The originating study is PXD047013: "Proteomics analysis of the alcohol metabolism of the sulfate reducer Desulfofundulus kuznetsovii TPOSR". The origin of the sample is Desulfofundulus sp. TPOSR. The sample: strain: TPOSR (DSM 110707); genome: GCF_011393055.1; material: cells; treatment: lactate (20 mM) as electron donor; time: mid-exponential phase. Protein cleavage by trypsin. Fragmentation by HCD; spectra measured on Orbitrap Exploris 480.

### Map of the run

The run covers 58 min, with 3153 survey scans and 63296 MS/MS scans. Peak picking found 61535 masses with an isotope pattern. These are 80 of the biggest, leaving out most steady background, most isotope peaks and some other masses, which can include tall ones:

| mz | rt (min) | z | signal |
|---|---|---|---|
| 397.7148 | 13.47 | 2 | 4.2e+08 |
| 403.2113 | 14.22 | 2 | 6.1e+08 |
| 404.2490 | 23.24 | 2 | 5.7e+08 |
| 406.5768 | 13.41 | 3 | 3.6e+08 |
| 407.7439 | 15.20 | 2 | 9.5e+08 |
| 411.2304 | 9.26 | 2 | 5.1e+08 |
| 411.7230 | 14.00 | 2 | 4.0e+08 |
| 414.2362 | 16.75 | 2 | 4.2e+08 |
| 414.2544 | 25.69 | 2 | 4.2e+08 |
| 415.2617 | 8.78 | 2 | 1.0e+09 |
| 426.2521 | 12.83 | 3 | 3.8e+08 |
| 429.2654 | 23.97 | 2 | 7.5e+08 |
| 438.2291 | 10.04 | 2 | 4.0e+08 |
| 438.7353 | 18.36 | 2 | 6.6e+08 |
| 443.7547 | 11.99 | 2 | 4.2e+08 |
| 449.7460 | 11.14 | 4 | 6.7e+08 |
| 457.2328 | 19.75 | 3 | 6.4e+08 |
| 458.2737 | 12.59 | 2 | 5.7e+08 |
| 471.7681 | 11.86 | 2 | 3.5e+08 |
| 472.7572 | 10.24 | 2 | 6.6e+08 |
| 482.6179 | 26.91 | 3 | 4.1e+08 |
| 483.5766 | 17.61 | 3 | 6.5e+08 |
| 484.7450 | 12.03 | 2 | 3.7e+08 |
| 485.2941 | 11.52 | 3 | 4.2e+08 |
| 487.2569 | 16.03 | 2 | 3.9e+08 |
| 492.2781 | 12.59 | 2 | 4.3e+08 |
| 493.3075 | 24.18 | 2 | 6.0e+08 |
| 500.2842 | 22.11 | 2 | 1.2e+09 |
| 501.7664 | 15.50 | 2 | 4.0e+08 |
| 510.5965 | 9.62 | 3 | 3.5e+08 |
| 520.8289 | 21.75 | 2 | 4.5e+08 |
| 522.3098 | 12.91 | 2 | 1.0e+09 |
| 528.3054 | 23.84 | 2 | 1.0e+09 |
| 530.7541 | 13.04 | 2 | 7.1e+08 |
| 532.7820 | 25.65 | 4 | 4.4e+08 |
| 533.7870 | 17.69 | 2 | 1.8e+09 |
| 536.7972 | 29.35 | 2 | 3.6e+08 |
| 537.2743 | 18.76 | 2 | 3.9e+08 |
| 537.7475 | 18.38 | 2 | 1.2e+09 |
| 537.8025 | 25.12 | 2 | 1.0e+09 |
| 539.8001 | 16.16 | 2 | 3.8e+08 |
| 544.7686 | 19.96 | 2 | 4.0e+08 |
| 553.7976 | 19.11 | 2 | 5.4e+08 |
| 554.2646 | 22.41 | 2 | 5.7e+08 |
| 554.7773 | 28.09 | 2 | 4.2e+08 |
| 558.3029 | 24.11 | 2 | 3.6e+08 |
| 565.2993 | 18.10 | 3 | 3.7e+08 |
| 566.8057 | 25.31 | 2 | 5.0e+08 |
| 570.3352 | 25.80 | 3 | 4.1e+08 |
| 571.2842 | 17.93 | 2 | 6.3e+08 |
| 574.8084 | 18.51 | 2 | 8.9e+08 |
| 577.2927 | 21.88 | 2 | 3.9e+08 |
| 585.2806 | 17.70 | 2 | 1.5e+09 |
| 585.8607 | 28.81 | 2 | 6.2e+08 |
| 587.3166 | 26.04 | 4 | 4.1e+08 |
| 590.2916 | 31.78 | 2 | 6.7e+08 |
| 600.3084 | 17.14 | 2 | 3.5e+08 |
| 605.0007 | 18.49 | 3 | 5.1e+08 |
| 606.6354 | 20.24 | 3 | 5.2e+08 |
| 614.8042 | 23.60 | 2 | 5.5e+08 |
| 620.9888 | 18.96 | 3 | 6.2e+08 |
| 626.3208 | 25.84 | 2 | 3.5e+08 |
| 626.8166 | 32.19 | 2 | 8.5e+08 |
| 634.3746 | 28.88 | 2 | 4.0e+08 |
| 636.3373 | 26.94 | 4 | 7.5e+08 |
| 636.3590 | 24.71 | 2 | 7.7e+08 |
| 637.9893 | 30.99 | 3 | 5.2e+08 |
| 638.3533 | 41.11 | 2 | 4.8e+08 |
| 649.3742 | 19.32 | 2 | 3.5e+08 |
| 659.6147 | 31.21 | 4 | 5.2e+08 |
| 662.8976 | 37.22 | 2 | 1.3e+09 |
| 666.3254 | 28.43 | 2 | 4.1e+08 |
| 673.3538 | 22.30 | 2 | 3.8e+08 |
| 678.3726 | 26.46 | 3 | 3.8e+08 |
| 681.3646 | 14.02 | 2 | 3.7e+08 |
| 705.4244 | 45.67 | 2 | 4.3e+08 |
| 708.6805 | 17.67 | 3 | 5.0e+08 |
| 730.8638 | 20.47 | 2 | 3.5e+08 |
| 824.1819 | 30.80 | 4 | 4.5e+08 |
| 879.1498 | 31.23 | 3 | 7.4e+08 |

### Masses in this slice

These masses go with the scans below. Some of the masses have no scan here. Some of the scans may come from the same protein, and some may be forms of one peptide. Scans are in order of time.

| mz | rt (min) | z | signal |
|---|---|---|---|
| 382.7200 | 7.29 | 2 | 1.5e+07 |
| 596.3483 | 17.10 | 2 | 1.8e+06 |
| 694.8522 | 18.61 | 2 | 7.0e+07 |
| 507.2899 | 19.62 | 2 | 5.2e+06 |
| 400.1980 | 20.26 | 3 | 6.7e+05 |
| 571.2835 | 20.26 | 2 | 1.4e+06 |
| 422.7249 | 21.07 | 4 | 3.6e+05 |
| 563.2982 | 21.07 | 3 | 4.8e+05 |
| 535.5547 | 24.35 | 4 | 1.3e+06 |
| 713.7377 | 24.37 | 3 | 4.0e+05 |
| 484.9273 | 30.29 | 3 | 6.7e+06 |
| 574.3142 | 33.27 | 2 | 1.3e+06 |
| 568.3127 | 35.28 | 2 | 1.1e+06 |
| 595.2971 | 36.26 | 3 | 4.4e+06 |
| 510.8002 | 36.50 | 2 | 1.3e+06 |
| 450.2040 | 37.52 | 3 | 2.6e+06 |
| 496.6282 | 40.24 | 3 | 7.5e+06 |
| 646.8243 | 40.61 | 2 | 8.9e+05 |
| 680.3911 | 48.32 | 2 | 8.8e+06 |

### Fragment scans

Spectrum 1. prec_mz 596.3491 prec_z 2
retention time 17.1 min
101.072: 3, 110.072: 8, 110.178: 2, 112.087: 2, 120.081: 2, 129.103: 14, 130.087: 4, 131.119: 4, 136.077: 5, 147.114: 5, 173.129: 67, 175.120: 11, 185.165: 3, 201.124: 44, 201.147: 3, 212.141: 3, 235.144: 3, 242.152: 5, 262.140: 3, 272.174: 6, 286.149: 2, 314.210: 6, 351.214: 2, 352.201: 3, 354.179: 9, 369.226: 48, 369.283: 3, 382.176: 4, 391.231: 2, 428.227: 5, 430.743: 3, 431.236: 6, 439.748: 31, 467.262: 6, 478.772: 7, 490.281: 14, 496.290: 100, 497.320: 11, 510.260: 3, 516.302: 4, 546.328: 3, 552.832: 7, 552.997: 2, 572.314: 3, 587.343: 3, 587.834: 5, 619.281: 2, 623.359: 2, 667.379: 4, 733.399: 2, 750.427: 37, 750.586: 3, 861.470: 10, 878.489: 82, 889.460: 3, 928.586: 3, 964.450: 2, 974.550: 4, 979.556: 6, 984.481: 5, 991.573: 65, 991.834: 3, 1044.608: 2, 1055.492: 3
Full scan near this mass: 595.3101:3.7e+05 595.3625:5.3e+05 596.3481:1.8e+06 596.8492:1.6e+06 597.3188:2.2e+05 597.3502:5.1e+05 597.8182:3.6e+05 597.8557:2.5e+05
First choice: SIIQD(-h2o)GVKPPR
ID confidence: high, 85%
Could also be: none of these (very low, 15%)
Source protein: sulfate adenylyltransferase (SAMN02745219_03055, A0A1M6L4S9, Desulfofundulus thermosubterraneus)
Fragment matches: 175.120 (y(1) +R), 272.174 (y(2) +P), 369.226 (y(3) +P), 497.320 (y(4) +K), 750.427 (y(7) +D(-h2o)GV), 878.489 (y(8) +Q), 439.748 (y(8)++), 991.573 (y(9) +I), 496.290 (y(9)++), 552.832 (y(10)++ +I), 201.124 (b(2) +SI), 314.210 (b(3) +I), 351.214 (y(3)-H2O), 352.201 (y(3)-NH3), 733.399 (y(7)-NH3), 861.470 (y(8)-NH3), 430.743 (y(8)-H2O++), 431.236 (y(8)-NH3++), 974.550 (y(9)-NH3), 173.129 (a(2)), 587.343 (precursor-H2O++), 587.834 (precursor-NH3++), 242.152 (internal IQ), 382.176 (internal QD(-h2o)GV), 101.072 (imm. Q), 112.087 (imm. R-NH3)

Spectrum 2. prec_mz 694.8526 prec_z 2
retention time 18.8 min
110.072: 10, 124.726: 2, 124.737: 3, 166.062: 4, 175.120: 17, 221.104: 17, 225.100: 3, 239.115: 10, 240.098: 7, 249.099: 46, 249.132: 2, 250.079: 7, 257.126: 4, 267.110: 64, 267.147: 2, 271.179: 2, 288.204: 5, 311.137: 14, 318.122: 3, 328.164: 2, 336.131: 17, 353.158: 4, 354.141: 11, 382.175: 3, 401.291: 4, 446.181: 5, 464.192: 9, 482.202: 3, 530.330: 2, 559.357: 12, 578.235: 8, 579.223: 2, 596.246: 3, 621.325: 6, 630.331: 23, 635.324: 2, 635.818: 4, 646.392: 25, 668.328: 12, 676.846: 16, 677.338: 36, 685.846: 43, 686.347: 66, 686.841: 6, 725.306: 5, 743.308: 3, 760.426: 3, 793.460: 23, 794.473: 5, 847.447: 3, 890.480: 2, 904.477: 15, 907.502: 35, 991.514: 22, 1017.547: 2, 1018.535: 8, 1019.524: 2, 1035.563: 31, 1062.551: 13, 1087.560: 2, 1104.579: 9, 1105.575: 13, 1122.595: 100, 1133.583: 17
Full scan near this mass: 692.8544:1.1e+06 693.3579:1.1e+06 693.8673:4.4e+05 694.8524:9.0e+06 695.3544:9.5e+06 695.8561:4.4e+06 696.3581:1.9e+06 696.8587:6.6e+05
First choice: EHSQNFSGTLIR
ID confidence: very high, 99%
Could also be: none found
Source protein: sulfate adenylyltransferase (SAMN02745219_03055, A0A1M6L4S9, Desulfofundulus thermosubterraneus)
Fragment matches: 175.120 (y(1) +R), 288.204 (y(2) +I), 401.291 (y(3) +L), 559.357 (y(5) +GT), 646.392 (y(6) +S), 793.460 (y(7) +F), 907.502 (y(8) +N), 1035.563 (y(9) +Q), 1122.595 (y(10) +S), 630.331 (y(11)++ +H), 267.110 (b(2) +EH), 354.141 (b(3) +S), 482.202 (b(4) +Q), 596.246 (b(5) +N), 743.308 (b(6) +F), 271.179 (y(2)-NH3), 890.480 (y(8)-NH3), 1017.547 (y(9)-H2O), 1018.535 (y(9)-NH3), 1104.579 (y(10)-H2O), 1105.575 (y(10)-NH3), 621.325 (y(11)-H2O++), 249.099 (b(2)-H2O), 336.131 (b(3)-H2O), 464.192 (b(4)-H2O), 578.235 (b(5)-H2O), 579.223 (b(5)-NH3), 725.306 (b(6)-H2O), 239.115 (a(2)), 685.846 (precursor-H2O++), 225.100 (internal HS), 353.158 (internal HSQ), 110.072 (imm. H), 686.347 (precursor-H2O++ 13C)

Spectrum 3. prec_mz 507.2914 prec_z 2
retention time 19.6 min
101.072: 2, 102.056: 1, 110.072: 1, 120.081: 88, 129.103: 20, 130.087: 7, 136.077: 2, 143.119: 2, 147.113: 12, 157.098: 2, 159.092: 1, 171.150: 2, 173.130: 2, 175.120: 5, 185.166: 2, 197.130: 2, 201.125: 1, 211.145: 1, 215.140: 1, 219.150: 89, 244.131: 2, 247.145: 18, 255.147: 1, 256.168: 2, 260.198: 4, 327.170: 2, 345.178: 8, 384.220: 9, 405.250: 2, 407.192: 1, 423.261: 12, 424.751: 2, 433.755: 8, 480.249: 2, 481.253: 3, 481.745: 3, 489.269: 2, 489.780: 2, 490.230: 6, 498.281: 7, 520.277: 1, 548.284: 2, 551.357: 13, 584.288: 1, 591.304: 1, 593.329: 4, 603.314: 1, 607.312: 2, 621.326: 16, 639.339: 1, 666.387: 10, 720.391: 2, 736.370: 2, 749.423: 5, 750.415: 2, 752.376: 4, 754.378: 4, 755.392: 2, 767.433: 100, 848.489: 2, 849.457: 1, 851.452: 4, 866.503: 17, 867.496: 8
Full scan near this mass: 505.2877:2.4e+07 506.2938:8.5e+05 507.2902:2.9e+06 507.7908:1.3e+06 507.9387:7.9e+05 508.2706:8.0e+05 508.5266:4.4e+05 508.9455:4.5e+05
First choice: FVTDKYLK
ID confidence: very high, 99%
Could also be: none found
Source protein: sulfate adenylyltransferase (SAMN02745219_03055, A0A1M6L4S9, Desulfofundulus thermosubterraneus)
Fragment matches: 147.113 (y(1) +K), 260.198 (y(2) +L), 423.261 (y(3) +Y), 551.357 (y(4) +K), 666.387 (y(5) +D), 767.433 (y(6) +T), 384.220 (y(6)++), 866.503 (y(7) +V), 433.755 (y(7)++), 247.145 (b(2) +FV), 754.378 (b(6)), 129.103 (y(1)-H2O), 130.087 (y(1)-NH3), 405.250 (y(3)-H2O), 749.423 (y(6)-H2O), 848.489 (y(7)-H2O), 424.751 (y(7)-H2O++), 736.370 (b(6)-H2O), 849.457 (b(7)-H2O), 219.150 (a(2)), 498.281 (precursor-H2O++), 173.130 (internal VT-CO), 201.125 (internal VT), 244.131 (internal DK), 327.170 (internal TDK-H2O), 345.178 (internal TDK), 407.192 (internal DKY), 520.277 (internal DKYL), 120.081 (imm. F), 136.077 (imm. Y)

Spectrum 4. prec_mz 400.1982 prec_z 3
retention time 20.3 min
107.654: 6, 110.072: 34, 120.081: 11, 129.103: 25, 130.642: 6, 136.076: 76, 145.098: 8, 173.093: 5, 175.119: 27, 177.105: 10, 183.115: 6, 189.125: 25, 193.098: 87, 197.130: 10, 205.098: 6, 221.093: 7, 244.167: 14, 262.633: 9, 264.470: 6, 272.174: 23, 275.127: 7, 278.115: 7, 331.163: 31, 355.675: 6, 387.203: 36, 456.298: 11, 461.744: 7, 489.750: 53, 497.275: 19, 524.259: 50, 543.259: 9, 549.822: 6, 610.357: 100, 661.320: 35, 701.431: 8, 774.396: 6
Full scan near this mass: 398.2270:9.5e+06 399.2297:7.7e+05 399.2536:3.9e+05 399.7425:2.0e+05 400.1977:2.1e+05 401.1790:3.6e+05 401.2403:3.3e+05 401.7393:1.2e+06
First choice: GYGFIHHPDR
ID confidence: very high, 99%
Could also be: none found
Source protein: Formate dehydrogenase subunit alpha (GFC01_00115, A0A6N7IL58, Desulfofundulus thermobenzoicus)
Fragment matches: 175.119 (y(1) +R), 387.203 (y(3) +PD), 524.259 (y(4) +H), 262.633 (y(4)++), 661.320 (y(5) +H), 331.163 (y(5)++), 774.396 (y(6) +I), 489.750 (y(8)++ +GF), 221.093 (b(2) +GY), 278.115 (b(3) +G), 193.098 (a(2)), 177.105 (internal GF-CO), 205.098 (internal GF), 275.127 (internal HH), 110.072 (imm. H), 120.081 (imm. F), 136.076 (imm. Y)

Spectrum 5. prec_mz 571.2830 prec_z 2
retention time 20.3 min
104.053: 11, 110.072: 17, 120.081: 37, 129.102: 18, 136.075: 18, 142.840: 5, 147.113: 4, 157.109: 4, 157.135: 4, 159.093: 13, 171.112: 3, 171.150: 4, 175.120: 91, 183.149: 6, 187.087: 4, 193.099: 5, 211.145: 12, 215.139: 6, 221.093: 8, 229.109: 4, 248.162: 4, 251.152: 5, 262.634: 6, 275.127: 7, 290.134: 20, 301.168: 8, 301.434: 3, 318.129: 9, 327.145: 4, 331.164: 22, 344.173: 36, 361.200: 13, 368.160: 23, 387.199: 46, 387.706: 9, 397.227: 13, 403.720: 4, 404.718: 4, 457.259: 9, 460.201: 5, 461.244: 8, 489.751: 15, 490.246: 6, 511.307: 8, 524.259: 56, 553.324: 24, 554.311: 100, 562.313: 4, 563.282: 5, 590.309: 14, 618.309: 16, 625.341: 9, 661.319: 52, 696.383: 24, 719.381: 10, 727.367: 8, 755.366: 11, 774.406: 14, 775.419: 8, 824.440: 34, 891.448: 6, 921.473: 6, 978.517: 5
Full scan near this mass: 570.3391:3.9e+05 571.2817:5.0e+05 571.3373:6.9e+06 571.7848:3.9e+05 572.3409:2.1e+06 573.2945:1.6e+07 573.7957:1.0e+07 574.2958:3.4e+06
Compared with scan 4, the neutral mass is about 57.02 Da lighter. The two peak together, so the shorter may have broken off the longer in the ion source. The peaks in common include scan 4's y(1), y(3), y(4), y(4)++, y(5), y(5)++, y(6) and y(8)++. Shifted by that mass: scan 4's b(3) to 221.093 (b(2) here).
First choice: YGFIHHPDR
ID confidence: very high, 99%
Could also be: none found
Source protein: Formate dehydrogenase subunit alpha (GFC01_00115, A0A6N7IL58, Desulfofundulus thermobenzoicus)
Fragment matches: 175.120 (y(1) +R), 387.199 (y(3) +PD), 524.259 (y(4) +H), 262.634 (y(4)++), 661.319 (y(5) +H), 331.164 (y(5)++), 774.406 (y(6) +I), 387.706 (y(6)++), 921.473 (y(7) +F), 461.244 (y(7)++), 489.751 (y(8)++ +G), 221.093 (b(2) +YG), 368.160 (b(3) +F), 618.309 (b(5) +IH), 755.366 (b(6) +H), 157.109 (y(1)-H2O), 193.099 (a(2)), 590.309 (a(5)), 727.367 (a(6)), 251.152 (internal IH), 275.127 (internal HH), 110.072 (imm. H), 120.081 (imm. F), 136.075 (imm. Y)

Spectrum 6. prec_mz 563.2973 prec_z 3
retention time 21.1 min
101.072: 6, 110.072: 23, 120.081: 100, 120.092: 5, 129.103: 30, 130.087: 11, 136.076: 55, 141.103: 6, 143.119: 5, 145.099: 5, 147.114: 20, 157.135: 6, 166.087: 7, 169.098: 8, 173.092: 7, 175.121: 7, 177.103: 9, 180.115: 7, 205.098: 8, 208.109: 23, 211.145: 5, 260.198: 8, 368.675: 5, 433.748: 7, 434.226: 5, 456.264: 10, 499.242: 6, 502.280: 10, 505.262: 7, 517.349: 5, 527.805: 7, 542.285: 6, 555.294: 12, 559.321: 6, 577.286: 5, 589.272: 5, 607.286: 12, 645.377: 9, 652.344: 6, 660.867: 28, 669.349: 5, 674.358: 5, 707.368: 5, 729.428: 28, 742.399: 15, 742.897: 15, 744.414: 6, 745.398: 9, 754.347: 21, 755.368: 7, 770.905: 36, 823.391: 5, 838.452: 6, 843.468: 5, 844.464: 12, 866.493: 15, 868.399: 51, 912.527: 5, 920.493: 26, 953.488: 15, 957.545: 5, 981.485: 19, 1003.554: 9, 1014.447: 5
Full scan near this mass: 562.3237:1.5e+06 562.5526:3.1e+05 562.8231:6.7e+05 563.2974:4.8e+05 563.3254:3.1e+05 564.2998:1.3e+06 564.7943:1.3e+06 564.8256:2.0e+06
First choice: FGYGFIHHPDRLTK
ID confidence: very high, 99%
Could also be: none found
Source protein: Formate dehydrogenase subunit alpha (GFC01_00115, A0A6N7IL58, Desulfofundulus thermobenzoicus)
Fragment matches: 147.114 (y(1) +K), 517.349 (y(4) +RLT), 729.428 (y(6) +PD), 866.493 (y(7) +H), 433.748 (y(7)++), 1003.554 (y(8) +H), 502.280 (y(8)++), 660.867 (y(11)++ +GFI), 742.399 (y(12)++ +Y), 770.905 (y(13)++ +G), 205.098 (b(2) +FG), 129.103 (y(1)-H2O), 130.087 (y(1)-NH3), 652.344 (y(11)-NH3++), 177.103 (a(2)), 110.072 (imm. H), 120.081 (imm. F), 136.076 (imm. Y), 742.897 (y(12)++ 13C)

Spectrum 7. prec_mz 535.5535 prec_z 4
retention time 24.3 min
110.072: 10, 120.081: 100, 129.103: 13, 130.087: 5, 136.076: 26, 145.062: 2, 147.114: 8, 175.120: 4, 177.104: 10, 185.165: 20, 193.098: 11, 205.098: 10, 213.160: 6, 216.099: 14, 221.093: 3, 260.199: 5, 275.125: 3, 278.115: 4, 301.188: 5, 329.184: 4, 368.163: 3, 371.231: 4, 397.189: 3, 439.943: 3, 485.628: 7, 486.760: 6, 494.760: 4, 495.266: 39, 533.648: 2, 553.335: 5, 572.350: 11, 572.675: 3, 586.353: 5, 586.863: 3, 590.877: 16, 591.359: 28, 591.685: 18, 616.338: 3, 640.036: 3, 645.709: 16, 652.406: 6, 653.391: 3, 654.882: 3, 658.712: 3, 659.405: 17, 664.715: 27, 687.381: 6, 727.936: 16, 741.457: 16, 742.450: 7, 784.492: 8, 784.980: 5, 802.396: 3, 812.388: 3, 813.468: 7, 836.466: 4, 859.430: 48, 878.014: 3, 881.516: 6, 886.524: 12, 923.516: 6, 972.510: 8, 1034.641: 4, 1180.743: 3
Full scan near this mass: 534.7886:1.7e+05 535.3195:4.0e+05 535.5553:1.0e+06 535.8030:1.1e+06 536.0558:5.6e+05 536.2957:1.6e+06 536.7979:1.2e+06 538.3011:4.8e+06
Compared with scan 6, this peptide measures about 451.31 Da heavier. Shared peaks include that scan's b(2) and y(1). Moved by the same mass, divided by the ion's charge: that scan's y(6) to 1180.743 (y(10) here), y(7)++ to 659.405 (y(11)++ here), y(8)++ to 727.936 (y(12)++ here), y(11)++ to 886.524 (y(15)++ here).
First choice: FGYGFIHHPDRLTKPLIK
ID confidence: very high, 99%
Could also be: none found
Source protein: Formate dehydrogenase subunit alpha (GFC01_00115, A0A6N7IL58, Desulfofundulus thermobenzoicus)
Fragment matches: 147.114 (y(1) +K), 260.199 (y(2) +I), 1180.743 (y(10)), 590.877 (y(10)++), 659.405 (y(11)++ +H), 439.943 (y(11)+++), 727.936 (y(12)++ +H), 485.628 (y(12)+++), 572.350 (y(14)+++ +FI), 886.524 (y(15)++ +G), 591.359 (y(15)+++), 645.709 (y(16)+++ +Y), 664.715 (y(17)+++ +G), 205.098 (b(2) +FG), 368.163 (b(3) +Y), 129.103 (y(1)-H2O), 130.087 (y(1)-NH3), 878.014 (y(15)-NH3++), 177.104 (a(2)), 193.098 (internal GY-CO), 221.093 (internal GY), 275.125 (internal HH), 278.115 (internal GYG), 110.072 (imm. H), 120.081 (imm. F), 136.076 (imm. Y)

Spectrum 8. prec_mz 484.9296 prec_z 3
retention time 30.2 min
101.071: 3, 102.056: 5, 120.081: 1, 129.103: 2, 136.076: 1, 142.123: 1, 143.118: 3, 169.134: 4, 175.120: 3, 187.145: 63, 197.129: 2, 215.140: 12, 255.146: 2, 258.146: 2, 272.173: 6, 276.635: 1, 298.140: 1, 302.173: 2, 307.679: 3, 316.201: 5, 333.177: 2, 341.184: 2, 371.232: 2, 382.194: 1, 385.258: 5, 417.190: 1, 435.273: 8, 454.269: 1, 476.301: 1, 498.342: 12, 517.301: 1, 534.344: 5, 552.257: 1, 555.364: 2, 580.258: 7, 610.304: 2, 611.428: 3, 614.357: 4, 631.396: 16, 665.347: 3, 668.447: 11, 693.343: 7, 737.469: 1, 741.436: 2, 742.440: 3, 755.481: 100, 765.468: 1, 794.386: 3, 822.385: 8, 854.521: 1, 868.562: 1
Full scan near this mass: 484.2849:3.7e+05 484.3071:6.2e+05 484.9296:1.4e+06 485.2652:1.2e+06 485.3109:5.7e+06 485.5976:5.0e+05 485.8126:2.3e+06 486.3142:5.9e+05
First choice: MREYLEPVFIR
ID confidence: very high, 99%
Could also be: none found
Source protein: Thymidylate synthase (SAMN02745219_02458, A0A1M6IZ61, Desulfofundulus thermosubterraneus)
Fragment matches: 175.120 (y(1) +R), 435.273 (y(3) +FI), 534.344 (y(4) +V), 631.396 (y(5) +P), 316.201 (y(5)++), 417.190 (b(3) +MRE), 580.258 (b(4) +Y), 693.343 (b(5) +L), 822.385 (b(6) +E), 665.347 (a(5)), 794.386 (a(6)), 102.056 (imm. E), 120.081 (imm. F), 136.076 (imm. Y)

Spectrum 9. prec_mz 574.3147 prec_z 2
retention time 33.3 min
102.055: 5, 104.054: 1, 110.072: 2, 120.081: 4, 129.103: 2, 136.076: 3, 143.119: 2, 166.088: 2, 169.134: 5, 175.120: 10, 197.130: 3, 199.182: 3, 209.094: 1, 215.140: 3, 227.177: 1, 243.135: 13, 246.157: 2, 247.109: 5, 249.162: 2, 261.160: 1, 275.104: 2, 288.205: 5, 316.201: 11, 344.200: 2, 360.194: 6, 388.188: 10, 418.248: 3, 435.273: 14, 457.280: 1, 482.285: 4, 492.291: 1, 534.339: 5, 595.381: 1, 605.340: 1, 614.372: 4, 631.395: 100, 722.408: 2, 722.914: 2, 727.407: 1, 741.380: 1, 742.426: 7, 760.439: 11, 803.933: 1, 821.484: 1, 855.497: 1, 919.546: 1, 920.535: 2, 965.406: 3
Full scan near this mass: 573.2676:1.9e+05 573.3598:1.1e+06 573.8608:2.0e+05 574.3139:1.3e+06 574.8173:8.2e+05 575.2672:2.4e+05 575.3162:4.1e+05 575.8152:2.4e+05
Relative to scan 8, this peptide measures about 305.15 Da lighter. The peaks in common include scan 8's y(1), y(3), y(4), y(5) and y(5)++. Moved by the same mass: scan 8's b(4) to 275.104 (b(2) here), b(5) to 388.188 (b(3) here).
First choice: (pyro)-EYLEPVFIR
ID confidence: moderate, 75%
Could also be: none of these (very low, 25%)
Source protein: Thymidylate synthase (SAMN02745219_02458, A0A1M6IZ61, Desulfofundulus thermosubterraneus), if the peptide is right
Fragment matches: 175.120 (y(1) +R), 288.205 (y(2) +I), 435.273 (y(3) +F), 534.339 (y(4) +V), 631.395 (y(5) +P), 316.201 (y(5)++), 760.439 (y(6) +E), 275.104 (b(2) +(pyro)-EY), 388.188 (b(3) +L), 418.248 (y(3)-NH3), 614.372 (y(5)-NH3), 742.426 (y(6)-H2O), 247.109 (a(2)), 360.194 (a(3)), 169.134 (internal PV-CO), 197.130 (internal PV), 215.140 (internal LE-CO), 243.135 (internal LE), 261.160 (internal FI), 344.200 (internal PVF), 457.280 (internal PVFI), 102.055 (imm. E), 120.081 (imm. F), 136.076 (imm. Y)

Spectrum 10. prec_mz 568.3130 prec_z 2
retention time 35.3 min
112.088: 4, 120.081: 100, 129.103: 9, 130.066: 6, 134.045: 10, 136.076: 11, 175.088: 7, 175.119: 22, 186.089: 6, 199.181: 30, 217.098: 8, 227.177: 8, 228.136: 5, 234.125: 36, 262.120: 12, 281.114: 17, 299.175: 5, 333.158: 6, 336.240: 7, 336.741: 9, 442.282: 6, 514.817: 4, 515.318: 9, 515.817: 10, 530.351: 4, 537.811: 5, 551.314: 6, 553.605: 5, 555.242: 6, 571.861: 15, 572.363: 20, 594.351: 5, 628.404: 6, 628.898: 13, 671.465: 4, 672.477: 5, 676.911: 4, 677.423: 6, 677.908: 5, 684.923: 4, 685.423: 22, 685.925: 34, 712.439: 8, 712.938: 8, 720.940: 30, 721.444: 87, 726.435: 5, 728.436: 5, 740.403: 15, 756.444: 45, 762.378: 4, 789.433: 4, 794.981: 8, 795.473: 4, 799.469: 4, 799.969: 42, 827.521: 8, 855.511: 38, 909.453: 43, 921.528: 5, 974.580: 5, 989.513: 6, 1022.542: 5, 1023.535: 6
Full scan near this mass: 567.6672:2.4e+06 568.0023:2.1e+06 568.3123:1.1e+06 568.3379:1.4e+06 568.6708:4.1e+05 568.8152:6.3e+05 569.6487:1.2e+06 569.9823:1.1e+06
First choice: LIFRPEVFD
ID confidence: very high, 99%
Could also be: none found
Source protein: sulfate adenylyltransferase (SAMN02745219_03055, A0A1M6L4S9, Desulfofundulus thermosubterraneus)
Fragment matches: 134.045 (y(1) +D), 281.114 (y(2) +F), 762.378 (y(6)), 909.453 (y(7) +F), 1022.542 (y(8) +I), 227.177 (b(2) +LI), 530.351 (b(4) +FR), 756.444 (b(6) +PE), 855.511 (b(7) +V), 199.181 (a(2)), 827.521 (a(7)), 112.088 (imm. R-NH3), 120.081 (imm. F)

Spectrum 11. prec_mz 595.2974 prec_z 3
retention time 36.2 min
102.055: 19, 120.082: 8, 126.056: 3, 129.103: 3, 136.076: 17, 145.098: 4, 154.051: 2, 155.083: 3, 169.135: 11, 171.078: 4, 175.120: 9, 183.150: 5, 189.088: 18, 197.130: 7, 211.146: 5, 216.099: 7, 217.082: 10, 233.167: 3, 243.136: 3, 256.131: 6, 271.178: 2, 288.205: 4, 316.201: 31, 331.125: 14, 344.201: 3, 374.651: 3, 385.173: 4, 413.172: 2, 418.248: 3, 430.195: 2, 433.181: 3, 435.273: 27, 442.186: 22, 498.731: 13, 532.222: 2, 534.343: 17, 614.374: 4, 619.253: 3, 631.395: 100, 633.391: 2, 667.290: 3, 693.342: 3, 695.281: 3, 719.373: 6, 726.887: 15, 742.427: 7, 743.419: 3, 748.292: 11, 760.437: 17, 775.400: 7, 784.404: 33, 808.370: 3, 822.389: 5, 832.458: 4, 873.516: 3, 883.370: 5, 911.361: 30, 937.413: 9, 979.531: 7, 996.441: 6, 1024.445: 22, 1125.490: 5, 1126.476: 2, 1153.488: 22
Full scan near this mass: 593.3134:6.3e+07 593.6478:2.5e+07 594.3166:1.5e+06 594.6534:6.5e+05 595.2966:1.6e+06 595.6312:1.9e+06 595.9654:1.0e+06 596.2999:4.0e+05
Against scan 8, the neutral mass is about 331.10 Da heavier. Recurring here: scan 8's y(1), y(3), y(4), y(5) and y(5)++. Shifted by that mass: that scan's b(3) to 748.292 (b(6) here), b(4) to 911.361 (b(7) here), b(5) to 1024.445 (b(8) here), b(6) to 1153.488 (b(9) here).
First choice: SEDMREYLEPVFIR
ID confidence: very high, 99%
Could also be: none found
Source protein: Thymidylate synthase (SAMN02745219_02458, A0A1M6IZ61, Desulfofundulus thermosubterraneus)
Fragment matches: 175.120 (y(1) +R), 288.205 (y(2) +I), 435.273 (y(3) +F), 534.343 (y(4) +V), 631.395 (y(5) +P), 316.201 (y(5)++), 760.437 (y(6) +E), 873.516 (y(7) +L), 726.887 (y(11)++), 784.404 (y(12)++ +D), 217.082 (b(2) +SE), 619.253 (b(5) +DMR), 748.292 (b(6) +E), 374.651 (b(6)++), 911.361 (b(7) +Y), 1024.445 (b(8) +L), 1153.488 (b(9) +E), 271.178 (y(2)-NH3), 418.248 (y(3)-NH3), 614.374 (y(5)-NH3), 742.427 (y(6)-H2O), 743.419 (y(6)-NH3), 775.400 (y(12)-H2O++), 189.088 (a(2)), 883.370 (a(7)), 1125.490 (a(9)), 169.135 (internal PV-CO), 197.130 (internal PV), 243.136 (internal LE), 344.201 (internal PVF), 532.222 (internal EDMR), 102.055 (imm. E), 120.082 (imm. F), 136.076 (imm. Y)

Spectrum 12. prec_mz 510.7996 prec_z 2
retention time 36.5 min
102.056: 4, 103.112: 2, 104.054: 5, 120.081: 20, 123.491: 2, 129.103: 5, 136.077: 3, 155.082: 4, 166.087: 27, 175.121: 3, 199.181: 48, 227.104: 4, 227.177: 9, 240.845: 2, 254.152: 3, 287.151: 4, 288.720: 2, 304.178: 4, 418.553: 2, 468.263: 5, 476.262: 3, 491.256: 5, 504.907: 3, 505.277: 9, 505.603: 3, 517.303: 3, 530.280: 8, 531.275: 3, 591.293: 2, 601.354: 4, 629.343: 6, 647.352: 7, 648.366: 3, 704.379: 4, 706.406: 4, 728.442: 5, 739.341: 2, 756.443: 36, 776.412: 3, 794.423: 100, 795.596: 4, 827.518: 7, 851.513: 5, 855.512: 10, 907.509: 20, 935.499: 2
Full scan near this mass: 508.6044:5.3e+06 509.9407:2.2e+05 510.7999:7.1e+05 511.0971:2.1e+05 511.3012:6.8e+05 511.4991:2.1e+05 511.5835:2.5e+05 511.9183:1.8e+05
Against scan 10, this peptide measures about 115.03 Da lighter. Recurring here: scan 10's b(2), b(6) and b(7). Moved by the same mass: that scan's y(2) to 166.087 (y(1) here), y(6) to 647.352 (y(5) here), y(7) to 794.423 (y(6) here), y(8) to 907.509 (y(7) here).
First choice: LIFRPEVF
ID confidence: very high, 99%
Could also be: none found
Source protein: sulfate adenylyltransferase (SAMN02745219_03055, A0A1M6L4S9, Desulfofundulus thermosubterraneus)
Fragment matches: 166.087 (y(1) +F), 491.256 (y(4) +PEV), 647.352 (y(5) +R), 794.423 (y(6) +F), 907.509 (y(7) +I), 227.177 (b(2) +LI), 756.443 (b(6)), 855.512 (b(7) +V), 629.343 (y(5)-H2O), 776.412 (y(6)-H2O), 199.181 (a(2)), 827.518 (a(7)), 227.104 (internal PE), 304.178 (internal FR), 102.056 (imm. E), 120.081 (imm. F)

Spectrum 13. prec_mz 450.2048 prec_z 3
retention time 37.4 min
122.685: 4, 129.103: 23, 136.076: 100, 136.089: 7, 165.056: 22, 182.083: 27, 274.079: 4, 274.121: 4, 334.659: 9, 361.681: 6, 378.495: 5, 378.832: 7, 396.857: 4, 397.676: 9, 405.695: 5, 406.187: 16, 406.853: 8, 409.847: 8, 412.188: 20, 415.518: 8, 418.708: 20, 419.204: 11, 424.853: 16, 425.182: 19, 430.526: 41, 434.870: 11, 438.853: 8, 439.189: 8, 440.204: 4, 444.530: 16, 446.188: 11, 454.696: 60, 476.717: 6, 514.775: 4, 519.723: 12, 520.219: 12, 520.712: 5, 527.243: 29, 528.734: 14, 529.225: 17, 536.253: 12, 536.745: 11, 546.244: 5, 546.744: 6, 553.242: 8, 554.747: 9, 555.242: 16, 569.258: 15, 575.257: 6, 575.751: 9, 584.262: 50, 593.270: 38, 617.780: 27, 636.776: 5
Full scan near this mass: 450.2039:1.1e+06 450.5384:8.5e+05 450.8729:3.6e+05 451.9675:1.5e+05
First choice: NPVFSLPDMKY with a calcium ion in place of two protons (+37.947 Da) (unlocalised)
ID confidence: high, 90%
Could also be: none found
Source protein: sulfate adenylyltransferase (SAMN02745219_03055, A0A1M6L4S9, Desulfofundulus thermosubterraneus)
Fragment matches: 182.083 (y(1) +Y), 446.188 (y(7)++), 519.723 (y(8)++ +F), 569.258 (y(9)++ +V), 617.780 (y(10)++ +P), 584.262 (b(10)++), 575.257 (b(10)-H2O++), 575.751 (b(10)-NH3++), 444.530 (precursor-NH3+++), 136.076 (imm. Y)

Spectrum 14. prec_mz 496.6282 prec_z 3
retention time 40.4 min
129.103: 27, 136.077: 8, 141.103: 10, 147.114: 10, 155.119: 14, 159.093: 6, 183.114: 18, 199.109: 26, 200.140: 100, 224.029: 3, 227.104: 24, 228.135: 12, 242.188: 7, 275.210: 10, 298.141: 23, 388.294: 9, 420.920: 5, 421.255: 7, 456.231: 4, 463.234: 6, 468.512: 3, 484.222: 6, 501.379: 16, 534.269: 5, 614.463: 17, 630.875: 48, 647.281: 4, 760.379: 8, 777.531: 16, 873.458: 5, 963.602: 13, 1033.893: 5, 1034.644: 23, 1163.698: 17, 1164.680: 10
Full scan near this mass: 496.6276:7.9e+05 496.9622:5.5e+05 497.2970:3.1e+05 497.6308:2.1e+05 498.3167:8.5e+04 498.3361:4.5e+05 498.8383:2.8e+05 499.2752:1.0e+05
First choice: NLPEAWYLLLKK
ID confidence: very high, 99%
Could also be: none found
Source protein: Thymidylate synthase (SAMN02745219_02458, A0A1M6IZ61, Desulfofundulus thermosubterraneus)
Fragment matches: 147.114 (y(1) +K), 275.210 (y(2) +K), 388.294 (y(3) +L), 501.379 (y(4) +L), 614.463 (y(5) +L), 777.531 (y(6) +Y), 963.602 (y(7) +W), 1034.644 (y(8) +A), 1163.698 (y(9) +E), 630.875 (y(10)++ +P), 420.920 (y(10)+++), 228.135 (b(2) +NL), 129.103 (y(1)-H2O), 200.140 (a(2)), 199.109 (internal PE-CO), 227.104 (internal PE), 242.188 (internal LK), 298.141 (internal PEA), 463.234 (internal WYL), 484.222 (internal PEAW), 647.281 (internal PEAWY), 136.077 (imm. Y), 159.093 (imm. W), 421.255 (y(10)+++ 13C)

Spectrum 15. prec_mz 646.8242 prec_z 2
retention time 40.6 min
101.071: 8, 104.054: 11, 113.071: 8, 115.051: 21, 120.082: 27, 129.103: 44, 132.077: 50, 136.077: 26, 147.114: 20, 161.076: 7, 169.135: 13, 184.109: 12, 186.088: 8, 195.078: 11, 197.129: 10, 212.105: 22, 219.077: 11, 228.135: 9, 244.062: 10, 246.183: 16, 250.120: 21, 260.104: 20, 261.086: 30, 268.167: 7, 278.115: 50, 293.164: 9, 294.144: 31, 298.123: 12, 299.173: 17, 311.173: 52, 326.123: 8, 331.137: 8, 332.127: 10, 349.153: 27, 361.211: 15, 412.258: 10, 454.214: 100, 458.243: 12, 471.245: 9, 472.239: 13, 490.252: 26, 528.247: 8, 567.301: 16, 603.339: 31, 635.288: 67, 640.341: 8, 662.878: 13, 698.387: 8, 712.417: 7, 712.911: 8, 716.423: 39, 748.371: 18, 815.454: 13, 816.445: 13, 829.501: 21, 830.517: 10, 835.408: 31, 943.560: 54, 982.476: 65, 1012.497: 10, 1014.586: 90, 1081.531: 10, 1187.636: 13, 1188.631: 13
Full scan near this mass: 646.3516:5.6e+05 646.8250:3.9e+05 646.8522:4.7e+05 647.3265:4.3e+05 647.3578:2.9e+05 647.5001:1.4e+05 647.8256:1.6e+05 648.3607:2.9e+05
First choice: NPVFSLPD(-h2o)MKY
ID confidence: moderate, 80%
Could also be: none of these (very low, 20%)
Source protein: sulfate adenylyltransferase (SAMN02745219_03055, A0A1M6L4S9, Desulfofundulus thermosubterraneus), if the peptide is right
Fragment matches: 635.288 (y(5)), 748.371 (y(6) +L), 835.408 (y(7) +S), 982.476 (y(8) +F), 212.105 (b(2) +NP), 311.173 (b(3) +V), 458.243 (b(4) +F), 195.078 (b(2)-NH3), 293.164 (b(3)-H2O), 294.144 (b(3)-NH3), 528.247 (b(5)-NH3), 184.109 (a(2)), 454.214 (internal PD(-h2o)MK), 104.054 (imm. M), 120.082 (imm. F), 136.077 (imm. Y)

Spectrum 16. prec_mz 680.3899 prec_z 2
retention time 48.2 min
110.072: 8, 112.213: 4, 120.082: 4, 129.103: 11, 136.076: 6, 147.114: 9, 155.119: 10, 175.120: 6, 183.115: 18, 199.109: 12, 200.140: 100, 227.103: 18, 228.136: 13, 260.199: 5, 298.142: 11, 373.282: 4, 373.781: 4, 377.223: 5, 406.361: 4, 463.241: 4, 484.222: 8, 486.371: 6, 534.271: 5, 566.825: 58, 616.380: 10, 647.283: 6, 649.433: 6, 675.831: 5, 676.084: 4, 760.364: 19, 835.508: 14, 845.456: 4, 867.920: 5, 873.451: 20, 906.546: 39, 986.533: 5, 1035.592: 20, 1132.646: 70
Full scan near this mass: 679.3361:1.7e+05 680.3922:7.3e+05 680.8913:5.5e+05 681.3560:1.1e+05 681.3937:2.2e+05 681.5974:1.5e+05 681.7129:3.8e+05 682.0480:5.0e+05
Against scan 14, this peptide measures about 128.10 Da lighter. Recurring here: that scan's b(2) and y(1). Shifted by that mass: scan 14's y(3) to 260.199 (y(2) here), y(4) to 373.282 (y(3) here), y(5) to 486.371 (y(4) here), y(6) to 649.433 (y(5) here), y(7) to 835.508 (y(6) here).
First choice: NLPEAWYLLLK
ID confidence: very high, 99%
Could also be: none found
Source protein: Thymidylate synthase (SAMN02745219_02458, A0A1M6IZ61, Desulfofundulus thermosubterraneus)
Fragment matches: 147.114 (y(1) +K), 260.199 (y(2) +L), 373.282 (y(3) +L), 486.371 (y(4) +L), 649.433 (y(5) +Y), 835.508 (y(6) +W), 906.546 (y(7) +A), 1035.592 (y(8) +E), 1132.646 (y(9) +P), 566.825 (y(9)++), 228.136 (b(2) +NL), 129.103 (y(1)-H2O), 200.140 (a(2)), 199.109 (internal PE-CO), 227.103 (internal PE), 298.142 (internal PEA), 484.222 (internal PEAW), 534.271 (internal AWYL), 647.283 (internal PEAWY), 136.076 (imm. Y)

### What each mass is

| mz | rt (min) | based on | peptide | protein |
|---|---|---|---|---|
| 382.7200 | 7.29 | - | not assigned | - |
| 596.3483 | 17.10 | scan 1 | SIIQD(-h2o)GVKPPR | sulfate adenylyltransferase (A0A1M6L4S9) |
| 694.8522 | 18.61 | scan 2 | EHSQNFSGTLIR | sulfate adenylyltransferase (A0A1M6L4S9) |
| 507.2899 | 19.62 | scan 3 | FVTDKYLK | sulfate adenylyltransferase (A0A1M6L4S9) |
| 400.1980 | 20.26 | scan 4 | GYGFIHHPDR | Formate dehydrogenase subunit alpha (A0A6N7IL58) |
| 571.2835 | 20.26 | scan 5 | YGFIHHPDR | Formate dehydrogenase subunit alpha (A0A6N7IL58) |
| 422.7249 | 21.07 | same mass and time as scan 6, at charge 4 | FGYGFIHHPDRLTK | Formate dehydrogenase subunit alpha (A0A6N7IL58) |
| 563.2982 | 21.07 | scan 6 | FGYGFIHHPDRLTK | Formate dehydrogenase subunit alpha (A0A6N7IL58) |
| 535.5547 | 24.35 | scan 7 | FGYGFIHHPDRLTKPLIK | Formate dehydrogenase subunit alpha (A0A6N7IL58) |
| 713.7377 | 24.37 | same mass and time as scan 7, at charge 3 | FGYGFIHHPDRLTKPLIK | Formate dehydrogenase subunit alpha (A0A6N7IL58) |
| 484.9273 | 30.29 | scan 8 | MREYLEPVFIR | Thymidylate synthase (A0A1M6IZ61) |
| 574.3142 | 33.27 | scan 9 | (pyro)-EYLEPVFIR (uncertain) | Thymidylate synthase (A0A1M6IZ61), if the peptide is right |
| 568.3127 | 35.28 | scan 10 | LIFRPEVFD | sulfate adenylyltransferase (A0A1M6L4S9) |
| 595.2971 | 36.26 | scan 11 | SEDMREYLEPVFIR | Thymidylate synthase (A0A1M6IZ61) |
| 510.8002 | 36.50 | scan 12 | LIFRPEVF | sulfate adenylyltransferase (A0A1M6L4S9) |
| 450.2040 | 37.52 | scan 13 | NPVFSLPDMKY with a calcium ion in place of two protons (+37.947 Da) (unlocalised) | sulfate adenylyltransferase (A0A1M6L4S9) |
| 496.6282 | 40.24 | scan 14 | NLPEAWYLLLKK | Thymidylate synthase (A0A1M6IZ61) |
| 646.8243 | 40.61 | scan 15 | NPVFSLPD(-h2o)MKY (uncertain) | sulfate adenylyltransferase (A0A1M6L4S9), if the peptide is right |
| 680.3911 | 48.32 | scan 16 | NLPEAWYLLLK | Thymidylate synthase (A0A1M6IZ61) |

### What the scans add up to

- Scans 1, 2, 3, 10, 12 and 13: 6 peptides of sulfate adenylyltransferase (SAMN02745219_03055, A0A1M6L4S9, Desulfofundulus thermosubterraneus). These scans cover residues 354-385, 400-407 and 410-420 of its 420 residues. Scan 15 may belong here too.
- Scans 4, 5, 6 and 7: 4 peptides of Formate dehydrogenase subunit alpha (GFC01_00115, A0A6N7IL58, Desulfofundulus thermobenzoicus). These scans cover residues 266-283 of its 895 residues.
- Scans 8, 11, 14 and 16: 4 peptides of Thymidylate synthase (SAMN02745219_02458, A0A1M6IZ61, Desulfofundulus thermosubterraneus). These scans cover residues 2-15 and 18-29 of its 248 residues. Scan 9 may belong here too.